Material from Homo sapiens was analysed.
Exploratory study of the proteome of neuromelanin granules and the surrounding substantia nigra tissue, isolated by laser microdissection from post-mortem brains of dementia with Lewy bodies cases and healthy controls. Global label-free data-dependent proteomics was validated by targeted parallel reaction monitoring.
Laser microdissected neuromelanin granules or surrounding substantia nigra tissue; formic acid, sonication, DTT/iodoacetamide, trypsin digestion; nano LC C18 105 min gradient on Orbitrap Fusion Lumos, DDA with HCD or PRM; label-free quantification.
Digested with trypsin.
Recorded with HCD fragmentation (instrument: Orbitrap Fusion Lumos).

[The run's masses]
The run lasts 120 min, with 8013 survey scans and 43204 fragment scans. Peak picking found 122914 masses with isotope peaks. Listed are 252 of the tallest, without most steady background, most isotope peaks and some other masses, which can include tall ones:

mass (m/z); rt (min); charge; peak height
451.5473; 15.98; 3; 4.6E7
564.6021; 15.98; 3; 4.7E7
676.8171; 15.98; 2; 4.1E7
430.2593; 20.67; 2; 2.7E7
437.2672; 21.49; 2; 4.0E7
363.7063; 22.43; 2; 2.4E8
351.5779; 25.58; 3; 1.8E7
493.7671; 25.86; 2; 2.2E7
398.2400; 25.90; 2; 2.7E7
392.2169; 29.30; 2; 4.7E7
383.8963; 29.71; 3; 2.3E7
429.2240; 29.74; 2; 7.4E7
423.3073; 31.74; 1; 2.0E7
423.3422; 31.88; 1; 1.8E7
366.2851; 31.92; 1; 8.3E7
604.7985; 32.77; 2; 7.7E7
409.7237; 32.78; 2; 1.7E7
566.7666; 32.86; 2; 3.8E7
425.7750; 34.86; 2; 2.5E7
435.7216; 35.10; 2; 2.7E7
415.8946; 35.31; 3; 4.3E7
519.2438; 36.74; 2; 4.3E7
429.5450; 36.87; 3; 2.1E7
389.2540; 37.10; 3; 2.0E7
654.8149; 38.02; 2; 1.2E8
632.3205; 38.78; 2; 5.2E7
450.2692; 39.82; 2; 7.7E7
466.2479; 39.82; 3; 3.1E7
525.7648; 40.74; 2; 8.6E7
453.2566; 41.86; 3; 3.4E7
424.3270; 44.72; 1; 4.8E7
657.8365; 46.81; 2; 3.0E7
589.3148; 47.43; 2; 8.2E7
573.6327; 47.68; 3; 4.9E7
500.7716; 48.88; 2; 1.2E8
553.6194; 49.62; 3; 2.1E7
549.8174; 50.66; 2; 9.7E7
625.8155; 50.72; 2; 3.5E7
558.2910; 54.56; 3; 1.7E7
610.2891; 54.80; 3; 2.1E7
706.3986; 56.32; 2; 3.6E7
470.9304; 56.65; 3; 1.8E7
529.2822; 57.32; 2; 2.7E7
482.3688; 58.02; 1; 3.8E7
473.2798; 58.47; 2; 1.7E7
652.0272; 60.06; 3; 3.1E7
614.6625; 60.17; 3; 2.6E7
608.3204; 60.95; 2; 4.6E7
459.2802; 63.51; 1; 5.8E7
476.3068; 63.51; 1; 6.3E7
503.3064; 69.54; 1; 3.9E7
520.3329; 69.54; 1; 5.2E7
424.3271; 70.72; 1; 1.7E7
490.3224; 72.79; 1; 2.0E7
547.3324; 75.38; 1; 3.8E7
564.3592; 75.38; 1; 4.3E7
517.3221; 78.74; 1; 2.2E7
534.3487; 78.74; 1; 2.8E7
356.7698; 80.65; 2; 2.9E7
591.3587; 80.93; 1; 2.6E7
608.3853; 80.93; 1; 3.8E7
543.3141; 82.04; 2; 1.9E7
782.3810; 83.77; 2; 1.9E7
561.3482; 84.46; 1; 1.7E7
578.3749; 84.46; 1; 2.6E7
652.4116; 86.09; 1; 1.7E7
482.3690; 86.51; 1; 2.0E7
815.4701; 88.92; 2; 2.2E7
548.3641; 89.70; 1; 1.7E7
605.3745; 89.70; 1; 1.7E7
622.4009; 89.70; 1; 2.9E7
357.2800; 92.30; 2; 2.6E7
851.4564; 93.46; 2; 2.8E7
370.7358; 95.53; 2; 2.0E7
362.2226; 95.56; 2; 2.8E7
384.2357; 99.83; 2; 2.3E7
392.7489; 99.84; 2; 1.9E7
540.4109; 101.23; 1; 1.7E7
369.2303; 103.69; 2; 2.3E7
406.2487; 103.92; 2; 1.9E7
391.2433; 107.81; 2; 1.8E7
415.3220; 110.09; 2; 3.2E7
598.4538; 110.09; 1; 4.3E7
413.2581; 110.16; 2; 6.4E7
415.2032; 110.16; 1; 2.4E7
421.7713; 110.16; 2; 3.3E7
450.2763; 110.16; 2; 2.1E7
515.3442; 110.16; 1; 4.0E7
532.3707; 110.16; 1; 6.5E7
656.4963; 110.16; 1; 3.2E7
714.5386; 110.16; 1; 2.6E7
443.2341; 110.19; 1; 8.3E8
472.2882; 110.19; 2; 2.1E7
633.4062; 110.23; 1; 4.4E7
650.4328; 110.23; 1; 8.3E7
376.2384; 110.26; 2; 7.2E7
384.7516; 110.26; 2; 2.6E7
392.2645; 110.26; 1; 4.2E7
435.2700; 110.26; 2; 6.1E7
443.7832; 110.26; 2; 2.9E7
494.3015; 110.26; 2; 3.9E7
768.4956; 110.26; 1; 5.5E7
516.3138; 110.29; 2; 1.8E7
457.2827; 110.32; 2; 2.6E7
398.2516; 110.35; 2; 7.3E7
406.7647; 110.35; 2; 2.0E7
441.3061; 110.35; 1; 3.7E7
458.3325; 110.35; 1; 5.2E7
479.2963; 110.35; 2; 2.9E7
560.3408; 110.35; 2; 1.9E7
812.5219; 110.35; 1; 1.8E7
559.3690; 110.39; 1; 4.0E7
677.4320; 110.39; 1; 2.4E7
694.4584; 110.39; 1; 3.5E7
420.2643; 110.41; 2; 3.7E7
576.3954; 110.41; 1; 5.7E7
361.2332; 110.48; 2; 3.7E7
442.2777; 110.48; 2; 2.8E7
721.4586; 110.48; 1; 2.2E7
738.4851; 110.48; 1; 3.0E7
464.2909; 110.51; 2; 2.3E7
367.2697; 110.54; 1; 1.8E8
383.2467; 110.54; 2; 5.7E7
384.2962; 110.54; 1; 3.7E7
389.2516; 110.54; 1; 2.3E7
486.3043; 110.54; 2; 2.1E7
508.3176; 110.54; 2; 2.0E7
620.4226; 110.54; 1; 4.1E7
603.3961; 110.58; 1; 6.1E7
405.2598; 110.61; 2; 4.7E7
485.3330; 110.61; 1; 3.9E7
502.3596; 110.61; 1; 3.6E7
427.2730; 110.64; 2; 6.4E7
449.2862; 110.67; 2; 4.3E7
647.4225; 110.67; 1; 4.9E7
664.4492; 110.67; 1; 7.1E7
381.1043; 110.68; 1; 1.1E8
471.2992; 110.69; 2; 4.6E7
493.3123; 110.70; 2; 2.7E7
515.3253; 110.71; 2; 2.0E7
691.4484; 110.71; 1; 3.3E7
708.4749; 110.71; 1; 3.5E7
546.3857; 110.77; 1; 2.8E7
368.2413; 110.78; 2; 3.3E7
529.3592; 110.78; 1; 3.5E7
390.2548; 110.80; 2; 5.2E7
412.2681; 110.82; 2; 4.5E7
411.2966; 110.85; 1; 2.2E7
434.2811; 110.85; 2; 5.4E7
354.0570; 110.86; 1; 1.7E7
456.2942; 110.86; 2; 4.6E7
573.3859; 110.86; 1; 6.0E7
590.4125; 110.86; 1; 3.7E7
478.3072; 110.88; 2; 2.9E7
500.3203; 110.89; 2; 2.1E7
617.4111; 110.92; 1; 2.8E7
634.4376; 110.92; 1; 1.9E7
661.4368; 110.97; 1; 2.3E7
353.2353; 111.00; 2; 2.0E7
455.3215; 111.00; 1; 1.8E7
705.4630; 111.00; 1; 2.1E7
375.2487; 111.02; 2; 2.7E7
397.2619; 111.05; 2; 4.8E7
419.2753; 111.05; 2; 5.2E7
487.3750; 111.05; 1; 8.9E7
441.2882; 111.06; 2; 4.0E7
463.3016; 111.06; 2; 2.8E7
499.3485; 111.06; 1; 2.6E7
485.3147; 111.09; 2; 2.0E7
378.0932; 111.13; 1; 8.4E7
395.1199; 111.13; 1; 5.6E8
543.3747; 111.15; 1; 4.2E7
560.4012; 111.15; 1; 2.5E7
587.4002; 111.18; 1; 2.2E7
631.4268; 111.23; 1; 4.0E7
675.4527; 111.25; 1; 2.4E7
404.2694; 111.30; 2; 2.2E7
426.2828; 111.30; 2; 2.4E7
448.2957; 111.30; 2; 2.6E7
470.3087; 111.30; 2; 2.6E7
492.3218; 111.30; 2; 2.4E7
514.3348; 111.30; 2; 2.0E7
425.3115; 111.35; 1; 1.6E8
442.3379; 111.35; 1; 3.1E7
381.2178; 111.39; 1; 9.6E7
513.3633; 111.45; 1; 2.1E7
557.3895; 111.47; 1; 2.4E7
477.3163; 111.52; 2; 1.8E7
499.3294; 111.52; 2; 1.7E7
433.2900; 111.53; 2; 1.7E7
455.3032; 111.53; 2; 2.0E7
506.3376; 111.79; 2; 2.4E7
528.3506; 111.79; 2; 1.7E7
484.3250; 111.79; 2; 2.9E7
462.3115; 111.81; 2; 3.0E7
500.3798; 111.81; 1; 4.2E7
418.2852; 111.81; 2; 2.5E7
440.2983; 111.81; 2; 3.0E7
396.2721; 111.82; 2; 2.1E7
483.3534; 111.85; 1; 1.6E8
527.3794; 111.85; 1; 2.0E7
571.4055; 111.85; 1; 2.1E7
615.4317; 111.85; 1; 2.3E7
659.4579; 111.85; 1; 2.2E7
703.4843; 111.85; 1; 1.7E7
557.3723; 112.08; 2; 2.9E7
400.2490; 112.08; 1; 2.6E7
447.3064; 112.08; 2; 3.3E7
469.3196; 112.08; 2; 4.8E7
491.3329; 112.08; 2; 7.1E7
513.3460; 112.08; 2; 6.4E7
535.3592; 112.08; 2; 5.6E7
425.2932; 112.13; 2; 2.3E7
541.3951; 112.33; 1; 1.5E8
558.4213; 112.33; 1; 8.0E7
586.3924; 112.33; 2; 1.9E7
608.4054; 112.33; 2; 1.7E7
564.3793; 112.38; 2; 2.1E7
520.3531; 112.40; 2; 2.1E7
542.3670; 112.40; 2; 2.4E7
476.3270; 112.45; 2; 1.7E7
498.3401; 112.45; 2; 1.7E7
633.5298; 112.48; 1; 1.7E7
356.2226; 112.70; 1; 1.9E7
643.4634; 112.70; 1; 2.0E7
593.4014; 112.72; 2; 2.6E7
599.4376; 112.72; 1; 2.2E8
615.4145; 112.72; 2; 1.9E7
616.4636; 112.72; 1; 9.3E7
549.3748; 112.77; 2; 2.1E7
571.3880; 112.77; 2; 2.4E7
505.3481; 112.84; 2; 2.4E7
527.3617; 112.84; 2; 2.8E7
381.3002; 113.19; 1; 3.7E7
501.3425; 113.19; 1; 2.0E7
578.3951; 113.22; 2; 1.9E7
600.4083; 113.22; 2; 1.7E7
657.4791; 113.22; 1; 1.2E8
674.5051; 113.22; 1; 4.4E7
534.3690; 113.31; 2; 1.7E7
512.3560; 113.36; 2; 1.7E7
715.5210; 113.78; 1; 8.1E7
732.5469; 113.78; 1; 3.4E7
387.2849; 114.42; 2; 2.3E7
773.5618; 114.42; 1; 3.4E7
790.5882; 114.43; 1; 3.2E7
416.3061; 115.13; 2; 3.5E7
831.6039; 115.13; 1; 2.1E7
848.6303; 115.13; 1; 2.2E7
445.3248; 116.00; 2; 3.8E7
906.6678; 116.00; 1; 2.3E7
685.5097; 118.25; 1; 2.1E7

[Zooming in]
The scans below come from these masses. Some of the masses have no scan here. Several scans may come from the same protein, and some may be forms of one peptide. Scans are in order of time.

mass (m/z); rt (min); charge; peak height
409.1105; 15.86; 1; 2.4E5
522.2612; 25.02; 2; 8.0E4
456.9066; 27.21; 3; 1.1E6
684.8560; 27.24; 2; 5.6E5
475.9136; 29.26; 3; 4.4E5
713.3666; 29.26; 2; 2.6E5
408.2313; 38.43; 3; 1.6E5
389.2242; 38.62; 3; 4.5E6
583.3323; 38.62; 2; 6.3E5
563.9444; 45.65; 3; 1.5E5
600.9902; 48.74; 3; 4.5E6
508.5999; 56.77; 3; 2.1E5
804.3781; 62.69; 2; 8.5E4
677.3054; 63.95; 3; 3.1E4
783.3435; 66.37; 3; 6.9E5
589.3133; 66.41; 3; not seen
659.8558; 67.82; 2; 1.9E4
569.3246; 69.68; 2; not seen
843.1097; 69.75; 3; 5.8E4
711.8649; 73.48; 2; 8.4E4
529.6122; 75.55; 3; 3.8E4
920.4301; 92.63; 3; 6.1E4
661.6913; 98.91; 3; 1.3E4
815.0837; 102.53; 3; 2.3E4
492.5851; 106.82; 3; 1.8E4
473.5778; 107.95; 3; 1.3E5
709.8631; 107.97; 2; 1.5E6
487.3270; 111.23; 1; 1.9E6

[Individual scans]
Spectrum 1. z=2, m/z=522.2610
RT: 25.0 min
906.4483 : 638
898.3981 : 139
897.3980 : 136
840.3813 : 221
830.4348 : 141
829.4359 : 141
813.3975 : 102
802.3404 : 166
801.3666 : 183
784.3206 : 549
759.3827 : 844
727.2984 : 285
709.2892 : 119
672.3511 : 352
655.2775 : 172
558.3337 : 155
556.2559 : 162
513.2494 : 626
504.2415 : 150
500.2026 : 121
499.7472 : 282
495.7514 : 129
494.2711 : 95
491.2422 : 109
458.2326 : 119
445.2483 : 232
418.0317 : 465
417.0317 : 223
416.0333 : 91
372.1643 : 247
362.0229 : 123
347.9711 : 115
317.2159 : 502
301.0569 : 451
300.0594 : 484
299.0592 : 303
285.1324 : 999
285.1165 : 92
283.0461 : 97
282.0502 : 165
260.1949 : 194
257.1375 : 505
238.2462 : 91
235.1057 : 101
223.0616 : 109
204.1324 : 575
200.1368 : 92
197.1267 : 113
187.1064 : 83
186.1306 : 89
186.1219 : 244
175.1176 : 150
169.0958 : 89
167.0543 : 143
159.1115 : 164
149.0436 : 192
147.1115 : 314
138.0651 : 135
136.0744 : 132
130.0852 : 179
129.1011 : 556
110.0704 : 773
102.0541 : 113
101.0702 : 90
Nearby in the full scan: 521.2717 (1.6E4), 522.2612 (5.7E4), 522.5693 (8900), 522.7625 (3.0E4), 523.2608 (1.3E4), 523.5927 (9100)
Shortlist:
* HFSPEELK(cam), very low, 35%
* HFSPE(cam)ELK, very low, 35%
Too few site-determining ions to place the modification firmly.
Source protein: Alpha-crystallin B chain (CRYAB, P02511), if the peptide is right
Peak identities for the leading candidate: [(102.0541, "immonium E"), (110.0704, "immonium H"), (186.1219, "y1-H2O"), (187.1064, "y1-NH3"), (204.1324, "y1"), (235.1057, "int FS"), (257.1375, "a2"), (285.1324, "b2"), (317.2159, "y2"), (372.1643, "b3"), (513.2494, "precursor-H2O^2"), (672.3511, "y5"), (709.2892, "b6-H2O"), (727.2984, "b6"), (759.3827, "y6"), (840.3813, "b7"), (906.4483, "y7")]

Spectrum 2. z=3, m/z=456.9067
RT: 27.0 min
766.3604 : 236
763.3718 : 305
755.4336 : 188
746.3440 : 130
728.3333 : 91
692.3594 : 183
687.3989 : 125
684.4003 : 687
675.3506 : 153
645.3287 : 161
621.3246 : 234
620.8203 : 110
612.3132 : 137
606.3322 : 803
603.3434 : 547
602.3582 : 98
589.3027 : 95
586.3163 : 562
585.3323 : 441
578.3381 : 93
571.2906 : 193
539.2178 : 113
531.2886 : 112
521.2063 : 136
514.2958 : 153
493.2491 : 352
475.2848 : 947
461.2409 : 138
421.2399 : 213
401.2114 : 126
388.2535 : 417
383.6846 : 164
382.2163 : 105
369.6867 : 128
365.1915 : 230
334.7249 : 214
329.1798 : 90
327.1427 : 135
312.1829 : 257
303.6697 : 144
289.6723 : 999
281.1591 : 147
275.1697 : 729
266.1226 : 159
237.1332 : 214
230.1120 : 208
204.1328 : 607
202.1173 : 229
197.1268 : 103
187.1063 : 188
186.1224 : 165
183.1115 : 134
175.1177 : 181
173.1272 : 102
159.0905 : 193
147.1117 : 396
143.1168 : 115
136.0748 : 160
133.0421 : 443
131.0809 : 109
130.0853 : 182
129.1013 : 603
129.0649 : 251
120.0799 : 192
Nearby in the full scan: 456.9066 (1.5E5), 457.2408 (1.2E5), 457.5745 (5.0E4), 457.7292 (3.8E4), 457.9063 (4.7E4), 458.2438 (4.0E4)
Shortlist:
* GAVHQLC(cam)QSLAGK, high, 99%
Source protein: Dihydropteridine reductase (QDPR, P09417)
Peak identities: [(129.0649, "b2"), (129.1013, "y1-H2O"), (130.0853, "y1-NH3"), (133.0421, "immonium C(cam)"), (147.1117, "y1"), (186.1224, "y2-H2O"), (187.1063, "y2-NH3"), (204.1328, "y2"), (237.1332, "int VH"), (266.1226, "int HQ"), (275.1697, "y3"), (303.6697, "b6^2"), (329.1798, "int QSL"), (365.1915, "b4"), (383.6846, "b7^2"), (388.2535, "y4"), (475.2848, "y5"), (493.2491, "b5"), (571.2906, "y10^2"), (578.3381, "a6"), (585.3323, "y6-H2O"), (586.3163, "y6-NH3"), (589.3027, "b6-NH3"), (603.3434, "y6"), (606.3322, "b6"), (612.3132, "y11-NH3^2"), (620.8203, "y11^2"), (746.3440, "y7-NH3"), (763.3718, "y7"), (766.3604, "b7")]

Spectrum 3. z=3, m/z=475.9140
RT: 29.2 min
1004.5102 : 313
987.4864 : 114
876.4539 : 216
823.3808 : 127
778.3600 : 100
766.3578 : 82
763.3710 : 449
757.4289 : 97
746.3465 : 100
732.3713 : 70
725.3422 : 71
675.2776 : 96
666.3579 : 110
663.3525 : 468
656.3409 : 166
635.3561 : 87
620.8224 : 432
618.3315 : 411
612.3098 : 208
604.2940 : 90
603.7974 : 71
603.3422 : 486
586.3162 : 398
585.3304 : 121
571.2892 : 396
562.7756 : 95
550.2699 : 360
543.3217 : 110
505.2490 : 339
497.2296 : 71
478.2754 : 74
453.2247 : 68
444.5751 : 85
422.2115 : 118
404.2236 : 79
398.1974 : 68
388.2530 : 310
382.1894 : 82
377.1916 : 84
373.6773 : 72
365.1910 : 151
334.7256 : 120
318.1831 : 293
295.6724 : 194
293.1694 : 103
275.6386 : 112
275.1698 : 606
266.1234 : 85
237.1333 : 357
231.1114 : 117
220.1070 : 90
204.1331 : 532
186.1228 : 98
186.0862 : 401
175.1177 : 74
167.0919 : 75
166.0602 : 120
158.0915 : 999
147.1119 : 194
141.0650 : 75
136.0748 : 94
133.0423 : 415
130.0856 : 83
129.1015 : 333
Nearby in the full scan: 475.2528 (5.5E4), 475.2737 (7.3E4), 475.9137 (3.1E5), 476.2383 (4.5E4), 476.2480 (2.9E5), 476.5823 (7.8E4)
Against scan 2, this peptide measures about 57.02 Da heavier. The peaks in common include that scan's y1, y2, y3, y4, y6, y7, y10^2 and y11^2. Shifted by that mass: that scan's b2 to 186.0862, b4 to 422.2115, b5 to 550.2699, b6 to 663.3525, b7 to 823.3808.
Shortlist:
* (cam)-GAVHQLC(cam)QSLAGK, fairly high, 85%
Source protein: Dihydropteridine reductase (QDPR, P09417)
Peak identities: [(129.1015, "y1-H2O"), (130.0856, "y1-NH3"), (133.0423, "immonium C(cam)"), (147.1119, "y1"), (158.0915, "a2"), (186.0862, "b2"), (186.1228, "y2-H2O"), (204.1331, "y2"), (237.1333, "int VH"), (266.1234, "int HQ"), (275.1698, "y3"), (275.6386, "b5^2"), (293.1694, "y6-H2O^2"), (365.1910, "int VHQ"), (373.6773, "y7-NH3^2"), (382.1894, "y7^2"), (388.2530, "y4"), (422.2115, "b4"), (478.2754, "int VHQL"), (550.2699, "b5"), (562.7756, "y10-NH3^2"), (571.2892, "y10^2"), (585.3304, "y6-H2O"), (586.3162, "y6-NH3"), (603.3422, "y6"), (612.3098, "y11-NH3^2"), (620.8224, "y11^2"), (635.3561, "a6"), (656.3409, "y12^2"), (663.3525, "b6"), (746.3465, "y7-NH3"), (763.3710, "y7"), (823.3808, "b7"), (876.4539, "y8"), (987.4864, "y9-NH3"), (1004.5102, "y9")]

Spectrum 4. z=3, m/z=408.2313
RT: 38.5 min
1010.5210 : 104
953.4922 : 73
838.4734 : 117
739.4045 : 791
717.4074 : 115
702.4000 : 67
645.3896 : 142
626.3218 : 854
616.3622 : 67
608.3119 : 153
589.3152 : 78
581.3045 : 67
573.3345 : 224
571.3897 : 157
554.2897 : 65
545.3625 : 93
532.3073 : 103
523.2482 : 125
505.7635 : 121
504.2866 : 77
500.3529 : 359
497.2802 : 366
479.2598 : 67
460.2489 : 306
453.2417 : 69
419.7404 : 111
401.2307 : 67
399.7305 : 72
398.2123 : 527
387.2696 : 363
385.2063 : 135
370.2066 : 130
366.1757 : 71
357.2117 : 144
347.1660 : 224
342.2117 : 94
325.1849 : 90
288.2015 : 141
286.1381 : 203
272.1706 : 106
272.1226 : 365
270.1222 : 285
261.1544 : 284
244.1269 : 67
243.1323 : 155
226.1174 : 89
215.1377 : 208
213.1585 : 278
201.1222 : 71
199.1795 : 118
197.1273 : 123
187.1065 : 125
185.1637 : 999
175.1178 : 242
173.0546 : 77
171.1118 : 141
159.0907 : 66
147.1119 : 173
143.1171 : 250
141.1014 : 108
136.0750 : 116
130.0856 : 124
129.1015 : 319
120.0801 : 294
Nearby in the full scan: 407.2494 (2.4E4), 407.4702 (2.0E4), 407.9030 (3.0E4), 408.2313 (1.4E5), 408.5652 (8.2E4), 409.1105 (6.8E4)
Shortlist:
* VLGDVIEVH(cam)GK, low, 40%
Source protein: Alpha-crystallin B chain (CRYAB, P02511), if the peptide is right
Peak identities: [(129.1015, "y1-H2O"), (130.0856, "y1-NH3"), (143.1171, "int LG-CO"), (147.1119, "y1"), (171.1118, "int LG"), (173.0546, "int GD"), (185.1637, "a2"), (187.1065, "y2-NH3"), (213.1585, "b2"), (215.1377, "int IE-CO"), (243.1323, "int IE"), (272.1226, "int GDV"), (286.1381, "int LGD"), (357.2117, "a4"), (370.2066, "y6^2"), (385.2063, "b4"), (398.2123, "y3"), (419.7404, "y7^2"), (497.2802, "y4"), (505.7635, "y9^2"), (608.3119, "y5-H2O"), (626.3218, "y5"), (739.4045, "y6"), (838.4734, "y7"), (953.4922, "y8"), (1010.5210, "y9")]

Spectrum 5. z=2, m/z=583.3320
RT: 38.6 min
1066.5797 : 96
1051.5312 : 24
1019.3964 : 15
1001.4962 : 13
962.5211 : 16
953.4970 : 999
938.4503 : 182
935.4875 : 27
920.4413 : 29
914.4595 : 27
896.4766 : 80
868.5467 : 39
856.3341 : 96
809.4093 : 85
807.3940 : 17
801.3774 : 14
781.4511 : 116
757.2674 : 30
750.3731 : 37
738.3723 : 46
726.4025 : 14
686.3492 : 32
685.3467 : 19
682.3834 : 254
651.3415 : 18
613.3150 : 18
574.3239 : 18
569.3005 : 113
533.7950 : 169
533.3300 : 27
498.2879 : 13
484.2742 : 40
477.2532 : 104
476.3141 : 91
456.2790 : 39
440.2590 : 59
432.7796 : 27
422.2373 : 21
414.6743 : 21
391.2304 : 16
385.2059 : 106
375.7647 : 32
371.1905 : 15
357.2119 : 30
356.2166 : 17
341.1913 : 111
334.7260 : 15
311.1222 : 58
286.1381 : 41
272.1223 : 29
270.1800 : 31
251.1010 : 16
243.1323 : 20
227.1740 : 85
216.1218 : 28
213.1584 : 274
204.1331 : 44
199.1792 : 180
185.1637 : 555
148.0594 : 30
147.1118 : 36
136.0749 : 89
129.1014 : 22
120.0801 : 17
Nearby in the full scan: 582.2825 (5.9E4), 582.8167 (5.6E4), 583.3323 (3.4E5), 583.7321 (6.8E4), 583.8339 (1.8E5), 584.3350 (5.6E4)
Shortlist:
* VLGDVIEVHGK, high, 99%
Source protein: Alpha-crystallin B chain (CRYAB, P02511)
Peak identities: [(129.1014, "y1-H2O"), (147.1118, "y1"), (185.1637, "a2"), (204.1331, "y2"), (213.1584, "b2"), (243.1323, "int IE"), (270.1800, "b3"), (272.1223, "int GDV"), (286.1381, "int LGD"), (341.1913, "y3"), (357.2119, "a4"), (385.2059, "b4"), (391.2304, "y7^2"), (440.2590, "y4"), (456.2790, "a5"), (477.2532, "y9^2"), (484.2742, "b5"), (533.7950, "y10^2"), (569.3005, "y5"), (574.3239, "precursor-H2O^2"), (682.3834, "y6"), (726.4025, "b7"), (781.4511, "y7"), (896.4766, "y8"), (935.4875, "y9-H2O"), (953.4970, "y9"), (962.5211, "b9"), (1066.5797, "y10")]

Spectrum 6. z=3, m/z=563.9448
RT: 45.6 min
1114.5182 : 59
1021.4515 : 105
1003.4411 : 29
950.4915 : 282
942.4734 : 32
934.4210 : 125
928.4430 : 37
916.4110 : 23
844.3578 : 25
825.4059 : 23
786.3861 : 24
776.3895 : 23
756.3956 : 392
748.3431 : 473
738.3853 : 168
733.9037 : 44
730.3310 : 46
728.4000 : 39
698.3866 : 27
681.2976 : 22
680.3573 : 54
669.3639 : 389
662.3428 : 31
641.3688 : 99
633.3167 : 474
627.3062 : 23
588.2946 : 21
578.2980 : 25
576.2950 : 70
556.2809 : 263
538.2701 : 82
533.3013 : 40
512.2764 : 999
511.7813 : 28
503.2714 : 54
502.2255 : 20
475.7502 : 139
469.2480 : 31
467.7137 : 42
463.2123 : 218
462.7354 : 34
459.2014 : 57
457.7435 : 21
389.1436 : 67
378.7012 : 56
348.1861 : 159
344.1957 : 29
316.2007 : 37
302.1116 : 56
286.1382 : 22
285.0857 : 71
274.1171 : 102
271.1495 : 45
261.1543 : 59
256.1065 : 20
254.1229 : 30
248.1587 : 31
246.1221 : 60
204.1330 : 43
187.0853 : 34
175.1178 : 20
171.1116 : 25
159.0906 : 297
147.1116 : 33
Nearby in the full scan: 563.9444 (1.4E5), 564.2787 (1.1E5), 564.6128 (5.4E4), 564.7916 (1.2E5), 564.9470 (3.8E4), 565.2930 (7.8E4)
Shortlist:
* NRPTSISWDGLDSGK(cam), medium, 70%
Source protein: Phosphatidylethanolamine-binding protein 1 (PEBP1, P30086), if the peptide is right
Peak identities: [(159.0906, "immonium W"), (171.1116, "int GL"), (204.1330, "y1"), (246.1221, "int SW-CO"), (254.1229, "b2-NH3"), (256.1065, "int SW-H2O"), (261.1543, "y2"), (271.1495, "b2"), (274.1171, "int SW"), (286.1382, "int PTS"), (302.1116, "int WD"), (348.1861, "y3"), (378.7012, "b7^2"), (389.1436, "int SWD"), (459.2014, "y8-NH3^2"), (462.7354, "b8-H2O^2"), (463.2123, "y4"), (467.7137, "y8^2"), (469.2480, "b4"), (502.2255, "y9-H2O^2"), (538.2701, "b5-H2O"), (556.2809, "b5"), (576.2950, "y5"), (633.3167, "y6"), (641.3688, "a6"), (669.3639, "b6"), (728.4000, "a7"), (730.3310, "y7-H2O"), (738.3853, "b7-H2O"), (748.3431, "y7"), (756.3956, "b7"), (916.4110, "y8-H2O"), (934.4210, "y8"), (942.4734, "b8"), (1003.4411, "y9-H2O"), (1021.4515, "y9"), (1114.5182, "b10")]

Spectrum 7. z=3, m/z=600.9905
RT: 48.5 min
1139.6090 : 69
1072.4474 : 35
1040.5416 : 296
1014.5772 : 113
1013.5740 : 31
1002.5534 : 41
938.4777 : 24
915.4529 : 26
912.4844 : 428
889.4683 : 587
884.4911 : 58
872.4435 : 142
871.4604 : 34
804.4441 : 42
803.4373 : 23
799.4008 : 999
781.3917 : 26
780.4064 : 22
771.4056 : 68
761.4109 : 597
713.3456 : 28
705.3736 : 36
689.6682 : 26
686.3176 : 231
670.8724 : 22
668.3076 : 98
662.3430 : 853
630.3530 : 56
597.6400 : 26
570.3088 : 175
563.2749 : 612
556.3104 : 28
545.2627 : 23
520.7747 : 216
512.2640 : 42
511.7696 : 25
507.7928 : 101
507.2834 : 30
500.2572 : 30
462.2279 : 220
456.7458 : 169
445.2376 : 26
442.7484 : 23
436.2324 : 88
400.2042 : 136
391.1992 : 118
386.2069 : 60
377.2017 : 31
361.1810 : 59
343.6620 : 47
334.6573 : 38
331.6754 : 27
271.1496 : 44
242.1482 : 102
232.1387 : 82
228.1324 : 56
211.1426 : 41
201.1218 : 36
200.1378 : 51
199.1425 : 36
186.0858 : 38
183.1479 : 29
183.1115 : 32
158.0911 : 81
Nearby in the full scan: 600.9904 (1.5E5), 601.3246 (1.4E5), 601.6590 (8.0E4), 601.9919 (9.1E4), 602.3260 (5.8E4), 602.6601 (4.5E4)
Shortlist:
* NRPSSGSLIQVVTTEGR, high, 99%
Source protein: Dihydropteridine reductase (QDPR, P09417)
Peak identities: [(158.0911, "y1-NH3"), (183.1115, "int SL-H2O"), (199.1425, "int VV"), (200.1378, "int QV-CO"), (201.1218, "int SL"), (228.1324, "int QV"), (232.1387, "y2"), (242.1482, "int IQ"), (271.1496, "b2"), (331.6754, "y6^2"), (334.6573, "b7-H2O^2"), (343.6620, "b7^2"), (361.1810, "y3"), (391.1992, "b8-H2O^2"), (400.2042, "b8^2"), (436.2324, "y8-H2O^2"), (445.2376, "y8^2"), (456.7458, "b9^2"), (462.2279, "y4"), (511.7696, "b10-H2O^2"), (512.2640, "b10-NH3^2"), (520.7747, "b10^2"), (545.2627, "y5-H2O"), (563.2749, "y5"), (570.3088, "b11^2"), (630.3530, "y12^2"), (662.3430, "y6"), (668.3076, "b7-H2O"), (686.3176, "b7"), (761.4109, "y7"), (771.4056, "a8"), (781.3917, "b8-H2O"), (799.4008, "b8"), (871.4604, "y8-H2O"), (872.4435, "y8-NH3"), (884.4911, "a9"), (889.4683, "y8"), (912.4844, "b9"), (1002.5534, "y9"), (1040.5416, "b10"), (1139.6090, "b11")]

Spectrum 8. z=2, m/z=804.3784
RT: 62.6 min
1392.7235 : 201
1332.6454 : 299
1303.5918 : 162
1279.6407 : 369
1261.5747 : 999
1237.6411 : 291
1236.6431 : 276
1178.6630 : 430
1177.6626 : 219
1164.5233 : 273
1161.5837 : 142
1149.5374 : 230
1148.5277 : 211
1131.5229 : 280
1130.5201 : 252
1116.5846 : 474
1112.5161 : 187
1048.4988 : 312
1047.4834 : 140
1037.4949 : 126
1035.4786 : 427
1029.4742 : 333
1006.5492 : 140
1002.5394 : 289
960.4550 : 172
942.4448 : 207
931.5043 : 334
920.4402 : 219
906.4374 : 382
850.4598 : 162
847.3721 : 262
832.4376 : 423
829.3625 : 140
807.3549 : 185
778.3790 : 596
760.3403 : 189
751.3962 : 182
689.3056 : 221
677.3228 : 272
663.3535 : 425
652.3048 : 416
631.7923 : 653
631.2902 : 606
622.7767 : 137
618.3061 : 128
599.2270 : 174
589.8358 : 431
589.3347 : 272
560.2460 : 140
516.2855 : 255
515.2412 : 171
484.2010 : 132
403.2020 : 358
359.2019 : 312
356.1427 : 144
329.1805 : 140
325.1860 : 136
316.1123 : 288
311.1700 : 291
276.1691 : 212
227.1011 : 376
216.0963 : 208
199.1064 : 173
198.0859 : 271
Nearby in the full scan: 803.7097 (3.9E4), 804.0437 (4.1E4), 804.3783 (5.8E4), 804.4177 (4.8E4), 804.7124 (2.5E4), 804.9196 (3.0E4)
Shortlist:
* (cam)-AM(ox)GNLQIDFADPSR, low, 40%
Source protein: Guanine nucleotide-binding protein G(i) subunit alpha-2 (GNAI2, P04899), if the peptide is right
Peak identities: [(359.2019, "y3"), (560.2460, "b5"), (807.3549, "y7"), (920.4402, "y8"), (1048.4988, "y9"), (1161.5837, "y10"), (1332.6454, "y12")]

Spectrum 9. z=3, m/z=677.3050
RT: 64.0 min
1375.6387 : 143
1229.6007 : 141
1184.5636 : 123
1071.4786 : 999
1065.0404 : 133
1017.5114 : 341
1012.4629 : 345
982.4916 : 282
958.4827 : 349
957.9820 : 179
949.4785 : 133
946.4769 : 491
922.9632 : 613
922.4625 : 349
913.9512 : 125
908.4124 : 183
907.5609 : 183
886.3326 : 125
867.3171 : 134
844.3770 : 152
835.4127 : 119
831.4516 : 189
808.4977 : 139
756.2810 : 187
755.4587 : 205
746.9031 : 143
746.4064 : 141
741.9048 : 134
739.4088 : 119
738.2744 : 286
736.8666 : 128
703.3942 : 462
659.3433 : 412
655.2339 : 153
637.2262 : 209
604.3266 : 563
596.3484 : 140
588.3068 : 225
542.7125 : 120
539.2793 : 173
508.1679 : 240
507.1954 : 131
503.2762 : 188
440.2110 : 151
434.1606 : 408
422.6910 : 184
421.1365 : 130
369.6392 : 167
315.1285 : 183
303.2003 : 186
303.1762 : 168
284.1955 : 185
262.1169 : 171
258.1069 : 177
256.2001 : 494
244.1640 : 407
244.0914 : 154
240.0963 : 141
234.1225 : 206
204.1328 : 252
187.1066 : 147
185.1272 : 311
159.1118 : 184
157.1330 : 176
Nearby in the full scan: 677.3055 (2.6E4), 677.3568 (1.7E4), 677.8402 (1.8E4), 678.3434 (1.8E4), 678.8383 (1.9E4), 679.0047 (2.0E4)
Shortlist:
* (cam)-M(ox)TDSFTEQADQVTAEVGK, low, 60%
* M(ox)TD(cam)SFTEQADQVTAEVGK, very low, 10%
Too few site-determining ions to place the modification firmly.
Source protein: Dihydropteridine reductase (QDPR, P09417), if the peptide is right
Peak identities for the leading candidate: [(187.1066, "y2-NH3"), (204.1328, "y2"), (303.2003, "y3"), (315.1285, "int QAD"), (421.1365, "b3"), (503.2762, "y5"), (508.1679, "b4"), (604.3266, "y6"), (637.2262, "b5-H2O"), (655.2339, "b5"), (703.3942, "y7"), (738.2744, "b6-H2O"), (756.2810, "b6"), (831.4516, "y8"), (867.3171, "b7-H2O"), (946.4769, "y9"), (1017.5114, "y10")]

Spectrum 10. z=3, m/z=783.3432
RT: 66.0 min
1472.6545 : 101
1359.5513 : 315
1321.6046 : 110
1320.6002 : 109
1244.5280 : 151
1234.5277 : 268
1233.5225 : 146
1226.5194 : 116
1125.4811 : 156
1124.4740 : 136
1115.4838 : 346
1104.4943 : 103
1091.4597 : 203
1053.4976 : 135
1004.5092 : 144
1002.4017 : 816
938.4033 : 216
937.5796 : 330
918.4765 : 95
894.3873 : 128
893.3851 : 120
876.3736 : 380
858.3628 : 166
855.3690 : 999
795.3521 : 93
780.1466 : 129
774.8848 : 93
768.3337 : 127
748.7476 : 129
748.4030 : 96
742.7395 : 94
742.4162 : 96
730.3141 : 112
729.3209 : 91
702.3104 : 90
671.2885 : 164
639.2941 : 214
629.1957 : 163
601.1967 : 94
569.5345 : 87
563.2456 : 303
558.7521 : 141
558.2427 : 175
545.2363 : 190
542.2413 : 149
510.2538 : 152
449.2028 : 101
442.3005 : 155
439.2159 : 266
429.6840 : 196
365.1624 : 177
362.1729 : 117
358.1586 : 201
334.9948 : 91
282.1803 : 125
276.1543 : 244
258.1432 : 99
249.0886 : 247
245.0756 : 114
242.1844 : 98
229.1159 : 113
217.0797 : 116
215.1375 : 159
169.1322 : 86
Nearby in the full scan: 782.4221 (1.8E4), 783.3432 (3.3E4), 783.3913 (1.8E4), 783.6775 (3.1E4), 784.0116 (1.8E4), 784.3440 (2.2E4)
Shortlist:
* M(ox)TLSNPSELDELM(ox)SEEAYEK, high, 99%
Source protein: Glycine cleavage system H protein, mitochondrial (GCSH, P23434)
Peak identities: [(215.1375, "int TL"), (217.0797, "int SE"), (229.1159, "int LD"), (245.0756, "int DE"), (249.0886, "b2"), (258.1432, "y2-H2O"), (276.1543, "y2"), (358.1586, "int ELD"), (362.1729, "b3"), (439.2159, "y3"), (449.2028, "b4"), (510.2538, "y4"), (542.2413, "int PSELD"), (545.2363, "b5-H2O"), (558.2427, "y9^2"), (563.2456, "b5"), (639.2941, "y5"), (671.2885, "int PSELDE"), (729.3209, "b7-H2O"), (768.3337, "y6"), (855.3690, "y7"), (858.3628, "b8-H2O"), (876.3736, "b8"), (893.3851, "y15^2"), (938.4033, "y8-CH4SO"), (1002.4017, "y8"), (1115.4838, "y9"), (1226.5194, "y10-H2O"), (1233.5225, "b11"), (1244.5280, "y10"), (1359.5513, "y11")]

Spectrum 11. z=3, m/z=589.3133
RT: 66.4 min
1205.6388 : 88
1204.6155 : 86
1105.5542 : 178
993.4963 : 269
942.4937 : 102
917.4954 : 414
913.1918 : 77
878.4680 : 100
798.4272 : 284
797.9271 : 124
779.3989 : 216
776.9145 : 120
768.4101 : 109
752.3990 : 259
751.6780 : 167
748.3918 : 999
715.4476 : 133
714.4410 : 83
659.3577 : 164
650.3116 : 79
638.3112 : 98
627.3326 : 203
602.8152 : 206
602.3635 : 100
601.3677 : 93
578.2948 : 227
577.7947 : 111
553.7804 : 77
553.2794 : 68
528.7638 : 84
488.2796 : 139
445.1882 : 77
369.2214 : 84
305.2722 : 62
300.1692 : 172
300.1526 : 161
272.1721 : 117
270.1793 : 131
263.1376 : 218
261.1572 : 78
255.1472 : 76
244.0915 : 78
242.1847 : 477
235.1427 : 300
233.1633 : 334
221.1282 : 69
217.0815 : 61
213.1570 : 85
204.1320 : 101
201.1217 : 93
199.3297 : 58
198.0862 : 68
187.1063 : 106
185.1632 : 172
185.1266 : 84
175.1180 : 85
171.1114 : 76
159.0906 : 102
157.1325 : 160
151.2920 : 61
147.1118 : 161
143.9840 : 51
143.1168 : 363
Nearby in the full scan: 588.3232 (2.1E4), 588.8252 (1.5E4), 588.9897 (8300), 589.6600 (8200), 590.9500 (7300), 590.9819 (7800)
Shortlist:
* YVWLVYEQDRPLK(cam), low, 40%
* YVWLVYEQD(cam)RPLK, very low, 15%
* YVWLVYE(cam)QDRPLK, very low, 15%
Too few site-determining ions to place the modification firmly.
Source protein: Phosphatidylethanolamine-binding protein 1 (PEBP1, P30086), if the peptide is right
Peak identities for the leading candidate: [(159.0906, "immonium W"), (187.1063, "y1-NH3"), (204.1320, "y1"), (235.1427, "a2"), (263.1376, "b2"), (553.2794, "y8^2"), (553.7804, "y8^2 13C"), (602.8152, "y9^2"), (659.3577, "y10^2"), (752.3990, "y11^2"), (942.4937, "y7"), (1105.5542, "y8"), (1204.6155, "y9")]

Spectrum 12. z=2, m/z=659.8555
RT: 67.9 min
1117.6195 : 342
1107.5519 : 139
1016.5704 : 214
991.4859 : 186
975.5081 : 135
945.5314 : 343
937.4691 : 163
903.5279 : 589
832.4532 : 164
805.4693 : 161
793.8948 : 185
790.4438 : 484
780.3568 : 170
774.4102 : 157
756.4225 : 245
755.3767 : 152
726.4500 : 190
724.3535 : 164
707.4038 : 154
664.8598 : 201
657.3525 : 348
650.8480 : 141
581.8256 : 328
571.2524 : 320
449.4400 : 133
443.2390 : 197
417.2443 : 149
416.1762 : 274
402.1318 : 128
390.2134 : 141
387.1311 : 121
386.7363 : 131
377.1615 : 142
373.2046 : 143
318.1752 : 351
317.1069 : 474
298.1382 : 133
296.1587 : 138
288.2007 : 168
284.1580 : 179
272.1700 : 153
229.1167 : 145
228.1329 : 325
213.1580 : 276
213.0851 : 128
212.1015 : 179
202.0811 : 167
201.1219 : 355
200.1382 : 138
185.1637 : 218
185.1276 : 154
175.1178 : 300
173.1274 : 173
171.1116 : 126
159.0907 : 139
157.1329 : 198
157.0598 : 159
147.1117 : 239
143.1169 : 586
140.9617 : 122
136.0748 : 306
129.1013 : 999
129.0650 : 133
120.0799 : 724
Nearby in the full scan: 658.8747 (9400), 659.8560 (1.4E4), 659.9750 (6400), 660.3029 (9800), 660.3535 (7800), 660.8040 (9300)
Shortlist:
* (cam)-GSDVIIM(ox)LVGNK, medium, 70%
Source protein: Ras-related protein Rab-6A (RAB6A, P20340) (or a close relative), if the peptide is right
Peak identities: [(129.1013, "y1-H2O"), (147.1117, "y1"), (202.0811, "b2"), (317.1069, "b3"), (318.1752, "y3"), (416.1762, "b4"), (417.2443, "y4"), (650.8480, "precursor-H2O^2"), (726.4500, "y7-CH4SO"), (790.4438, "y7"), (903.5279, "y8"), (1117.6195, "y10")]

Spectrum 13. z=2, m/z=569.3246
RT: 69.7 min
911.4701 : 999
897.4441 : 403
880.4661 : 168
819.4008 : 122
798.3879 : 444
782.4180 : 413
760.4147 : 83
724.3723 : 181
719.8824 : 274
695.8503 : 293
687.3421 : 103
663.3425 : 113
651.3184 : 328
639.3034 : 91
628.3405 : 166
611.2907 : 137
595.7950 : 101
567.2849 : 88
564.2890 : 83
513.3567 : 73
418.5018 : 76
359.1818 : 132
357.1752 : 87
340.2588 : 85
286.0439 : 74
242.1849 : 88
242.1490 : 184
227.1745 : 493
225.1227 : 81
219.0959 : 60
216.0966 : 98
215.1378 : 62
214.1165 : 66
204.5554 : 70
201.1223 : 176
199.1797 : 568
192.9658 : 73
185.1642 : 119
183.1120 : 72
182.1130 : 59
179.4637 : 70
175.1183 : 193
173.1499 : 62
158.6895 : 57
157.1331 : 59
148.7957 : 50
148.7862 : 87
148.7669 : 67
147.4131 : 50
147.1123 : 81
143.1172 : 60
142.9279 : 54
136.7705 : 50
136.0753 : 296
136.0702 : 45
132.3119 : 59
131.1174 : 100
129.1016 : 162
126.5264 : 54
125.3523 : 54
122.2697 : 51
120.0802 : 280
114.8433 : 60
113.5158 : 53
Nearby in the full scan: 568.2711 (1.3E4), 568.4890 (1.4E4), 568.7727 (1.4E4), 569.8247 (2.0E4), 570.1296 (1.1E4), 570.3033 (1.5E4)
Shortlist:
* IILFSNQFR, high, 99%
Source protein: Calcium-binding protein 39-like (CAB39L, Q9H9S4)
Peak identities: [(120.0802, "immonium F"), (175.1183, "y1"), (199.1797, "a2"), (227.1745, "b2"), (340.2588, "b3"), (564.2890, "y4"), (651.3184, "y5"), (798.3879, "y6"), (911.4701, "y7")]

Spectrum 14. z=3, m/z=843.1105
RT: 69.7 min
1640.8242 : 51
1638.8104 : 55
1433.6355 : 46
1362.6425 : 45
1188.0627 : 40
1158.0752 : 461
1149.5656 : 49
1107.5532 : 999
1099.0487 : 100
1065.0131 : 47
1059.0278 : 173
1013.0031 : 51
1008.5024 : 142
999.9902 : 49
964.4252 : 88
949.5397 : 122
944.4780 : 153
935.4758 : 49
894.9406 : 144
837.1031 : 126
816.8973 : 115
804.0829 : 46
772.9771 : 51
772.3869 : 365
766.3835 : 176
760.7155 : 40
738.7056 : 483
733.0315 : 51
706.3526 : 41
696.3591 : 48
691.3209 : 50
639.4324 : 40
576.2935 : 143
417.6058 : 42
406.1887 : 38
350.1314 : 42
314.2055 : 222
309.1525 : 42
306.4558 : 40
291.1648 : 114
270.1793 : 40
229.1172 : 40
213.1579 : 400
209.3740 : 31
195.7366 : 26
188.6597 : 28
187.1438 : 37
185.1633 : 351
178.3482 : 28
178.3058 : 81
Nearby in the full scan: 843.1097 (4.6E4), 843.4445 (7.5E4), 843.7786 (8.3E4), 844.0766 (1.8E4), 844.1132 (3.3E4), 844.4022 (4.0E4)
Shortlist:
* VLTPTQVK(fo)NRPTSISWDGLDSGK, fairly high, 90%
Source protein: Phosphatidylethanolamine-binding protein 1 (PEBP1, P30086)
Peak identities: [(185.1633, "a2"), (213.1579, "b2"), (229.1172, "int LD"), (291.1648, "y3"), (314.2055, "b3"), (406.1887, "y4"), (576.2935, "y6"), (691.3209, "y7"), (696.3591, "int PTQVK(fo)N"), (738.7056, "y20^3"), (772.3869, "y21^3"), (816.8973, "y15^2"), (837.1031, "precursor-H2O^3"), (894.9406, "y16^2"), (935.4758, "y17-H2O^2"), (944.4780, "y17^2"), (964.4252, "y9"), (999.9902, "y18-NH3^2"), (1008.5024, "y18^2"), (1059.0278, "y19^2"), (1099.0487, "y20-NH3^2"), (1107.5532, "y20^2"), (1149.5656, "y21-NH3^2"), (1158.0752, "y21^2"), (1362.6425, "y13")]

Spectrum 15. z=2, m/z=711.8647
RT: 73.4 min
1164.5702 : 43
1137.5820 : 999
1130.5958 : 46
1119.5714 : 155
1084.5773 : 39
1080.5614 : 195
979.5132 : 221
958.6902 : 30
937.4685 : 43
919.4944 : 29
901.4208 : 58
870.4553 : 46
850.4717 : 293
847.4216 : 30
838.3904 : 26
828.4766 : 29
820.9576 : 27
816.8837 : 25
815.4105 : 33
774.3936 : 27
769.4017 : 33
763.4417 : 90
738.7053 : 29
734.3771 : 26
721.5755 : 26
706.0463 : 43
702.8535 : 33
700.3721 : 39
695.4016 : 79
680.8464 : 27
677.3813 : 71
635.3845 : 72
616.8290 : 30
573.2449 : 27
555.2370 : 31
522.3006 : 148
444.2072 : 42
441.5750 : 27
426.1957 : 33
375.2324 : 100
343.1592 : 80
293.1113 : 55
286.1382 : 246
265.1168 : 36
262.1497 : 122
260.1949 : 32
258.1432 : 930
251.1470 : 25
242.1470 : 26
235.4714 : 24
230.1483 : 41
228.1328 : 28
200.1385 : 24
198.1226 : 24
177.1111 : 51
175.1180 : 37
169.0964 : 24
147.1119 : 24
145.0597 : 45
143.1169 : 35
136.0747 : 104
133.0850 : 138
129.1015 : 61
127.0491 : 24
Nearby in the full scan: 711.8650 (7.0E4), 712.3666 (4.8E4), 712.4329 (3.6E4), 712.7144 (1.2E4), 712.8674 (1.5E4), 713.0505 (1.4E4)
Shortlist:
* (cam)-DLGTESQIFISR, low, 55%
* D(cam)LGTESQIFISR, very low, 10%
Too few site-determining ions to place the modification firmly.
Source protein: Rab GDP dissociation inhibitor beta (GDI2, P50395), if the peptide is right
Peak identities for the leading candidate: [(145.0597, "a1"), (175.1180, "y1"), (242.1470, "int QI"), (258.1432, "a2"), (262.1497, "y2"), (286.1382, "b2"), (343.1592, "b3"), (375.2324, "y3"), (426.1957, "b4-H2O"), (444.2072, "b4"), (522.3006, "y4"), (555.2370, "b5-H2O"), (573.2449, "b5"), (616.8290, "y11-H2O^2"), (635.3845, "y5"), (702.8535, "precursor-H2O^2"), (763.4417, "y6"), (850.4717, "y7"), (901.4208, "b8"), (979.5132, "y8"), (1080.5614, "y9"), (1119.5714, "y10-H2O"), (1137.5820, "y10")]

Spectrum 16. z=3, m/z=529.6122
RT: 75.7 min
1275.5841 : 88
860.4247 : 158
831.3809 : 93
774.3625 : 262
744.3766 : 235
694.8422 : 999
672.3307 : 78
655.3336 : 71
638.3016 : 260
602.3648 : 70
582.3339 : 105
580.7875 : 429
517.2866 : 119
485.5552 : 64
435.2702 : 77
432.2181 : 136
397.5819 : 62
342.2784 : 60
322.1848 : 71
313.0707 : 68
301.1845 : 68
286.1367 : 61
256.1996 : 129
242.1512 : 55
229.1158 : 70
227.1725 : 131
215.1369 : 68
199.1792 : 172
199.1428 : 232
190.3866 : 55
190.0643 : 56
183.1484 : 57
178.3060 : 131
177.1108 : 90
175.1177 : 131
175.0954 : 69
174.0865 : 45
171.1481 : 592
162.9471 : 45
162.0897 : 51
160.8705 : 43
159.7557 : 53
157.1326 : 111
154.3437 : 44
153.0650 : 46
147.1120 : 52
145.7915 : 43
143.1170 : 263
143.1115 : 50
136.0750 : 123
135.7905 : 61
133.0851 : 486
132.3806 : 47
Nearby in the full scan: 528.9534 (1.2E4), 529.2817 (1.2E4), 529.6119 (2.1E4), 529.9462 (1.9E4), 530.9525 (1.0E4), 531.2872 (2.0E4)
Shortlist:
* VVLDDK(cam)DYFLFR, low, 40%
* VVLDD(cam)KDYFLFR, very low, 35%
Too few site-determining ions to place the modification firmly.
Source protein: 10 kDa heat shock protein, mitochondrial (HSPE1, P61604), if the peptide is right
Peak identities for the leading candidate: [(136.0750, "immonium Y"), (171.1481, "a2"), (175.1177, "y1"), (199.1428, "b2"), (229.1158, "int LD"), (322.1848, "y2"), (435.2702, "y3"), (580.7875, "y8^2"), (582.3339, "y4"), (638.3016, "y9^2"), (694.8422, "y10^2"), (744.3766, "y11^2"), (860.4247, "y6"), (1275.5841, "y9")]

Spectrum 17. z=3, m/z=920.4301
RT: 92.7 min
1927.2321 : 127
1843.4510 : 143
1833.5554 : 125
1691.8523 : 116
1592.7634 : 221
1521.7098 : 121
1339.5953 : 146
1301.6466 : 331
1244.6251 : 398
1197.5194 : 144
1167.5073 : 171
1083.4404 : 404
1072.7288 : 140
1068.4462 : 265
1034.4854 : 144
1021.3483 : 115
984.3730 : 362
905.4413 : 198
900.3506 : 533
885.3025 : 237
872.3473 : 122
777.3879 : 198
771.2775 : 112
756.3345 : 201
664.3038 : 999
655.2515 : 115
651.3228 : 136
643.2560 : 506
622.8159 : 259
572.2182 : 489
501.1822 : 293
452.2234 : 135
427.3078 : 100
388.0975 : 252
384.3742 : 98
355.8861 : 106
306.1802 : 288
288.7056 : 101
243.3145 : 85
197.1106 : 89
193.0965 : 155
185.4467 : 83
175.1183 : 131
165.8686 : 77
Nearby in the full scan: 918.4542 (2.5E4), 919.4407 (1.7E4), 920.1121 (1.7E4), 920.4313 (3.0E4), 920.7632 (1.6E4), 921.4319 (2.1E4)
Shortlist:
* (cam)-YIYDQC(cam)PAVAGYGPIEQLPDYNR, low, 55%
* YIYD(cam)QC(cam)PAVAGYGPIEQLPDYNR, very low, 5%
Too few site-determining ions to place the modification firmly.
Source protein: Cytochrome b-c1 complex subunit 1, mitochondrial (UQCRC1, P31930), if the peptide is right
Peak identities for the leading candidate: [(175.1183, "y1"), (193.0965, "a1"), (306.1802, "a2"), (452.2234, "y3"), (622.8159, "y10^2"), (651.3228, "y11^2"), (664.3038, "y5"), (777.3879, "y6"), (900.3506, "b6"), (905.4413, "y7"), (1034.4854, "y8"), (1068.4462, "b8"), (1167.5073, "b9"), (1244.6251, "y10"), (1301.6466, "y11"), (1521.7098, "y13"), (1592.7634, "y14"), (1691.8523, "y15")]

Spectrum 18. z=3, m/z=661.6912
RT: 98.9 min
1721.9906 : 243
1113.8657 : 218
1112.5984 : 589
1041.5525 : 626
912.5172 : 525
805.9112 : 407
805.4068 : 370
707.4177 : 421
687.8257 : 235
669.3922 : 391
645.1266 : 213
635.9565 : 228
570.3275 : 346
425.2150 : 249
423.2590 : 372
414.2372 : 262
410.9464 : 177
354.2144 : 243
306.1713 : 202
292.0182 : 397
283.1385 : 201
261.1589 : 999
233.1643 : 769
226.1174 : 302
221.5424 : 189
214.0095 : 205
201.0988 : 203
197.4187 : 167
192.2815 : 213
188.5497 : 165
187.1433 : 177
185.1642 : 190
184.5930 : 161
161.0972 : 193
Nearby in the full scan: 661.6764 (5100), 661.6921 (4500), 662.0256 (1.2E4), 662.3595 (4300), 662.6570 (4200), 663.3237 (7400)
Shortlist:
* FLIPNASQAESK(fo)VFYLK, fairly high, 85%
Source protein: 14-3-3 protein zeta/delta (YWHAZ, P63104)
Peak identities: [(233.1643, "a2"), (261.1589, "b2"), (283.1385, "int PNA"), (423.2590, "y3"), (570.3275, "y4"), (669.3922, "y5"), (805.4068, "y14^2"), (805.9112, "y14^2 13C"), (912.5172, "y7"), (1041.5525, "y8"), (1112.5984, "y9")]

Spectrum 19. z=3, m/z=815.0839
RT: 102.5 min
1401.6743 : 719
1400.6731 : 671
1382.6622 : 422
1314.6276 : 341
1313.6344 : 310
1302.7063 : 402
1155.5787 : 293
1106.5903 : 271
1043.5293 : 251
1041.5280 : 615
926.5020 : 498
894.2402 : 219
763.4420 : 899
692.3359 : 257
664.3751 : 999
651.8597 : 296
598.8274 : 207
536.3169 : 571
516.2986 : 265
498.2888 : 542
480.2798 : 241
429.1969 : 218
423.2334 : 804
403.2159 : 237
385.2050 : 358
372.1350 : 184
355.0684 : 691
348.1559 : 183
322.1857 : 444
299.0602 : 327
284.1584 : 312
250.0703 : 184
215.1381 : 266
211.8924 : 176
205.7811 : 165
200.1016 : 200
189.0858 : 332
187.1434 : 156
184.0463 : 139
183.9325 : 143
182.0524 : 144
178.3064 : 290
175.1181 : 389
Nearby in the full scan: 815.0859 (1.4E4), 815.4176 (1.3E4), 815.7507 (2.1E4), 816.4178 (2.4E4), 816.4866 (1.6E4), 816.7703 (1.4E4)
Shortlist:
* STITIVAEEVSGTNDYVQLTFR, high, 99%
Source protein: Copine-6 (CPNE6, O95741)
Peak identities: [(175.1181, "y1"), (187.1434, "int TI-CO"), (189.0858, "b2"), (215.1381, "int TI"), (284.1584, "b3-H2O"), (322.1857, "y2"), (385.2050, "b4-H2O"), (403.2159, "b4"), (423.2334, "y3"), (429.1969, "int VAEE"), (498.2888, "b5-H2O"), (516.2986, "b5"), (536.3169, "y4"), (664.3751, "y5"), (763.4420, "y6"), (926.5020, "y7"), (1041.5280, "y8"), (1155.5787, "y9"), (1313.6344, "y11"), (1314.6276, "y11 13C"), (1382.6622, "y12-H2O"), (1400.6731, "y12"), (1401.6743, "y12 13C")]

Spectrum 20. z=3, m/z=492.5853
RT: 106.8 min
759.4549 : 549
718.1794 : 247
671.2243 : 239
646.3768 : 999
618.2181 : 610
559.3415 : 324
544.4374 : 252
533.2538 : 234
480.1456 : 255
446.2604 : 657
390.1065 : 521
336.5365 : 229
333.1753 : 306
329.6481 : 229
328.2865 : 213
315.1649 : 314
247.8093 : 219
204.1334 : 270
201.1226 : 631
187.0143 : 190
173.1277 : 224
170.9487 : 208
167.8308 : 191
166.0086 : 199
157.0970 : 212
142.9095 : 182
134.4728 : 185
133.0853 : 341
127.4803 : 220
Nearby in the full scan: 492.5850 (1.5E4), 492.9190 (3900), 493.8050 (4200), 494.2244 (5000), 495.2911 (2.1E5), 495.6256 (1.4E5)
Shortlist:
* DIC(cam)NDVLSLLEK(cam), medium, 70%
* DIC(cam)NDVLSLLE(cam)K, very low, 5%
Too few site-determining ions to place the modification firmly.
Source protein: 14-3-3 protein zeta/delta (YWHAZ, P63104), if the peptide is right
Peak identities for the leading candidate: [(201.1226, "a2"), (204.1334, "y1"), (315.1649, "y2-H2O"), (333.1753, "y2"), (390.1065, "int C(cam)ND"), (446.2604, "y3"), (559.3415, "y4"), (618.2181, "b5"), (646.3768, "y5"), (759.4549, "y6")]

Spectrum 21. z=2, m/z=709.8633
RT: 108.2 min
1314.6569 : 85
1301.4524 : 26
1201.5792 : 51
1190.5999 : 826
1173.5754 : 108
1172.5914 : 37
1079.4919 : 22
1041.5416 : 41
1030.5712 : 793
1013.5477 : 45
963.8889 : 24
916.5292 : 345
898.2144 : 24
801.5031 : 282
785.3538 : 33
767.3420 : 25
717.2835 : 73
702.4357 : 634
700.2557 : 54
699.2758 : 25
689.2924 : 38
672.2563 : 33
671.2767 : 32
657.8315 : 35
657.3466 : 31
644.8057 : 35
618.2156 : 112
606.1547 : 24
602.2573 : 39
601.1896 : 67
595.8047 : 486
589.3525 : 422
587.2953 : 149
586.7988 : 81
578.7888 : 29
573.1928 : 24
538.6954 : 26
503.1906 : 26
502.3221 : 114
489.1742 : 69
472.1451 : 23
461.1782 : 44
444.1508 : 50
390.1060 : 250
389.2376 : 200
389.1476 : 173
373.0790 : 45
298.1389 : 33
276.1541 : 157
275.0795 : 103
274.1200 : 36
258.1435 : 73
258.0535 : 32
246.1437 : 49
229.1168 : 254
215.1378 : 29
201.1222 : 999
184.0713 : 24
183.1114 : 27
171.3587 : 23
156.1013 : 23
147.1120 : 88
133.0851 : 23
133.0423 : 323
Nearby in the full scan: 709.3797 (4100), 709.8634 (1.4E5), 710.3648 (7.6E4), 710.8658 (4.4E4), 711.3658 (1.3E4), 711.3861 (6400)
Shortlist:
* DIC(cam)NDVLSLLEK, high, 99%
Source protein: 14-3-3 protein zeta/delta (YWHAZ, P63104)
Peak identities: [(133.0423, "immonium C(cam)"), (147.1120, "y1"), (201.1222, "a2"), (229.1168, "b2"), (258.1435, "y2-H2O"), (274.1200, "int IC(cam)"), (275.0795, "int C(cam)N"), (276.1541, "y2"), (389.1476, "b3"), (389.2376, "y3"), (390.1060, "int C(cam)ND"), (489.1742, "int C(cam)NDV"), (502.3221, "y4"), (503.1906, "b4"), (586.7988, "y10-H2O^2"), (587.2953, "y10-NH3^2"), (589.3525, "y5"), (595.8047, "y10^2"), (601.1896, "b5-NH3"), (618.2156, "b5"), (689.2924, "a6"), (699.2758, "b6-H2O"), (700.2557, "b6-NH3"), (702.4357, "y6"), (717.2835, "b6"), (801.5031, "y7"), (916.5292, "y8"), (1013.5477, "y9-NH3"), (1030.5712, "y9"), (1172.5914, "y10-H2O"), (1173.5754, "y10-NH3"), (1190.5999, "y10")]

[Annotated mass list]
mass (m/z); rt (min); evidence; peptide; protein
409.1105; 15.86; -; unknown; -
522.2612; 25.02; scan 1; HFSPEELK(cam) (only a guess); CRYAB, if the peptide is right
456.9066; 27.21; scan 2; GAVHQLC(cam)QSLAGK; QDPR
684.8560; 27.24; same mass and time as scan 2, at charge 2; GAVHQLC(cam)QSLAGK; QDPR
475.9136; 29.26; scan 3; (cam)-GAVHQLC(cam)QSLAGK; QDPR
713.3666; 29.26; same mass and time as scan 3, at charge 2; (cam)-GAVHQLC(cam)QSLAGK; QDPR
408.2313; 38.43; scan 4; VLGDVIEVH(cam)GK (only a guess); CRYAB, if the peptide is right
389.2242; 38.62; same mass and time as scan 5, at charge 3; VLGDVIEVHGK; CRYAB
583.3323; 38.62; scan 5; VLGDVIEVHGK; CRYAB
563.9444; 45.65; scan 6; NRPTSISWDGLDSGK(cam) (uncertain); PEBP1, if the peptide is right
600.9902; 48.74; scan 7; NRPSSGSLIQVVTTEGR; QDPR
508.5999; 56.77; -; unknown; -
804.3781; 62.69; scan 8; (cam)-AM(ox)GNLQIDFADPSR (only a guess); GNAI2, if the peptide is right
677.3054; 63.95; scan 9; (cam)-M(ox)TDSFTEQADQVTAEVGK (uncertain); QDPR, if the peptide is right
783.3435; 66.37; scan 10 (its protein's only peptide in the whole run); M(ox)TLSNPSELDELM(ox)SEEAYEK; GCSH (rests on one peptide)
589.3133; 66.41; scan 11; YVWLVYEQDRPLK(cam) (only a guess); PEBP1, if the peptide is right
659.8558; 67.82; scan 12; (cam)-GSDVIIM(ox)LVGNK (uncertain); RAB6A (or a close relative), if the peptide is right
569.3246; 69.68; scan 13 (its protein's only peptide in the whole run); IILFSNQFR; CAB39L (rests on one peptide)
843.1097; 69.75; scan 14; VLTPTQVK(fo)NRPTSISWDGLDSGK; PEBP1
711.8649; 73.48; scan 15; (cam)-DLGTESQIFISR (uncertain); GDI2, if the peptide is right
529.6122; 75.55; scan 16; VVLDDK(cam)DYFLFR (only a guess); HSPE1, if the peptide is right
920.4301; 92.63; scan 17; (cam)-YIYDQC(cam)PAVAGYGPIEQLPDYNR (uncertain); UQCRC1, if the peptide is right
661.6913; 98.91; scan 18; FLIPNASQAESK(fo)VFYLK; YWHAZ
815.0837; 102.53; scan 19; STITIVAEEVSGTNDYVQLTFR; CPNE6
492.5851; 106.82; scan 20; DIC(cam)NDVLSLLEK(cam) (uncertain); YWHAZ, if the peptide is right
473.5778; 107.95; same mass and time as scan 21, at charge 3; DIC(cam)NDVLSLLEK; YWHAZ
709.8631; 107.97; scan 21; DIC(cam)NDVLSLLEK; YWHAZ
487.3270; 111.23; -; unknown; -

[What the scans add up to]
- Scans 2, 3 and 7: 2 peptides of Dihydropteridine reductase (QDPR, P09417). These scans cover residues 155-167 and 220-236 of its 244 residues. Scan 9 may belong here too.
- Scans 18 and 21: 2 peptides of 14-3-3 protein zeta/delta (YWHAZ, P63104). These scans cover residues 92-120 of its 245 residues. Scan 20 may belong here too.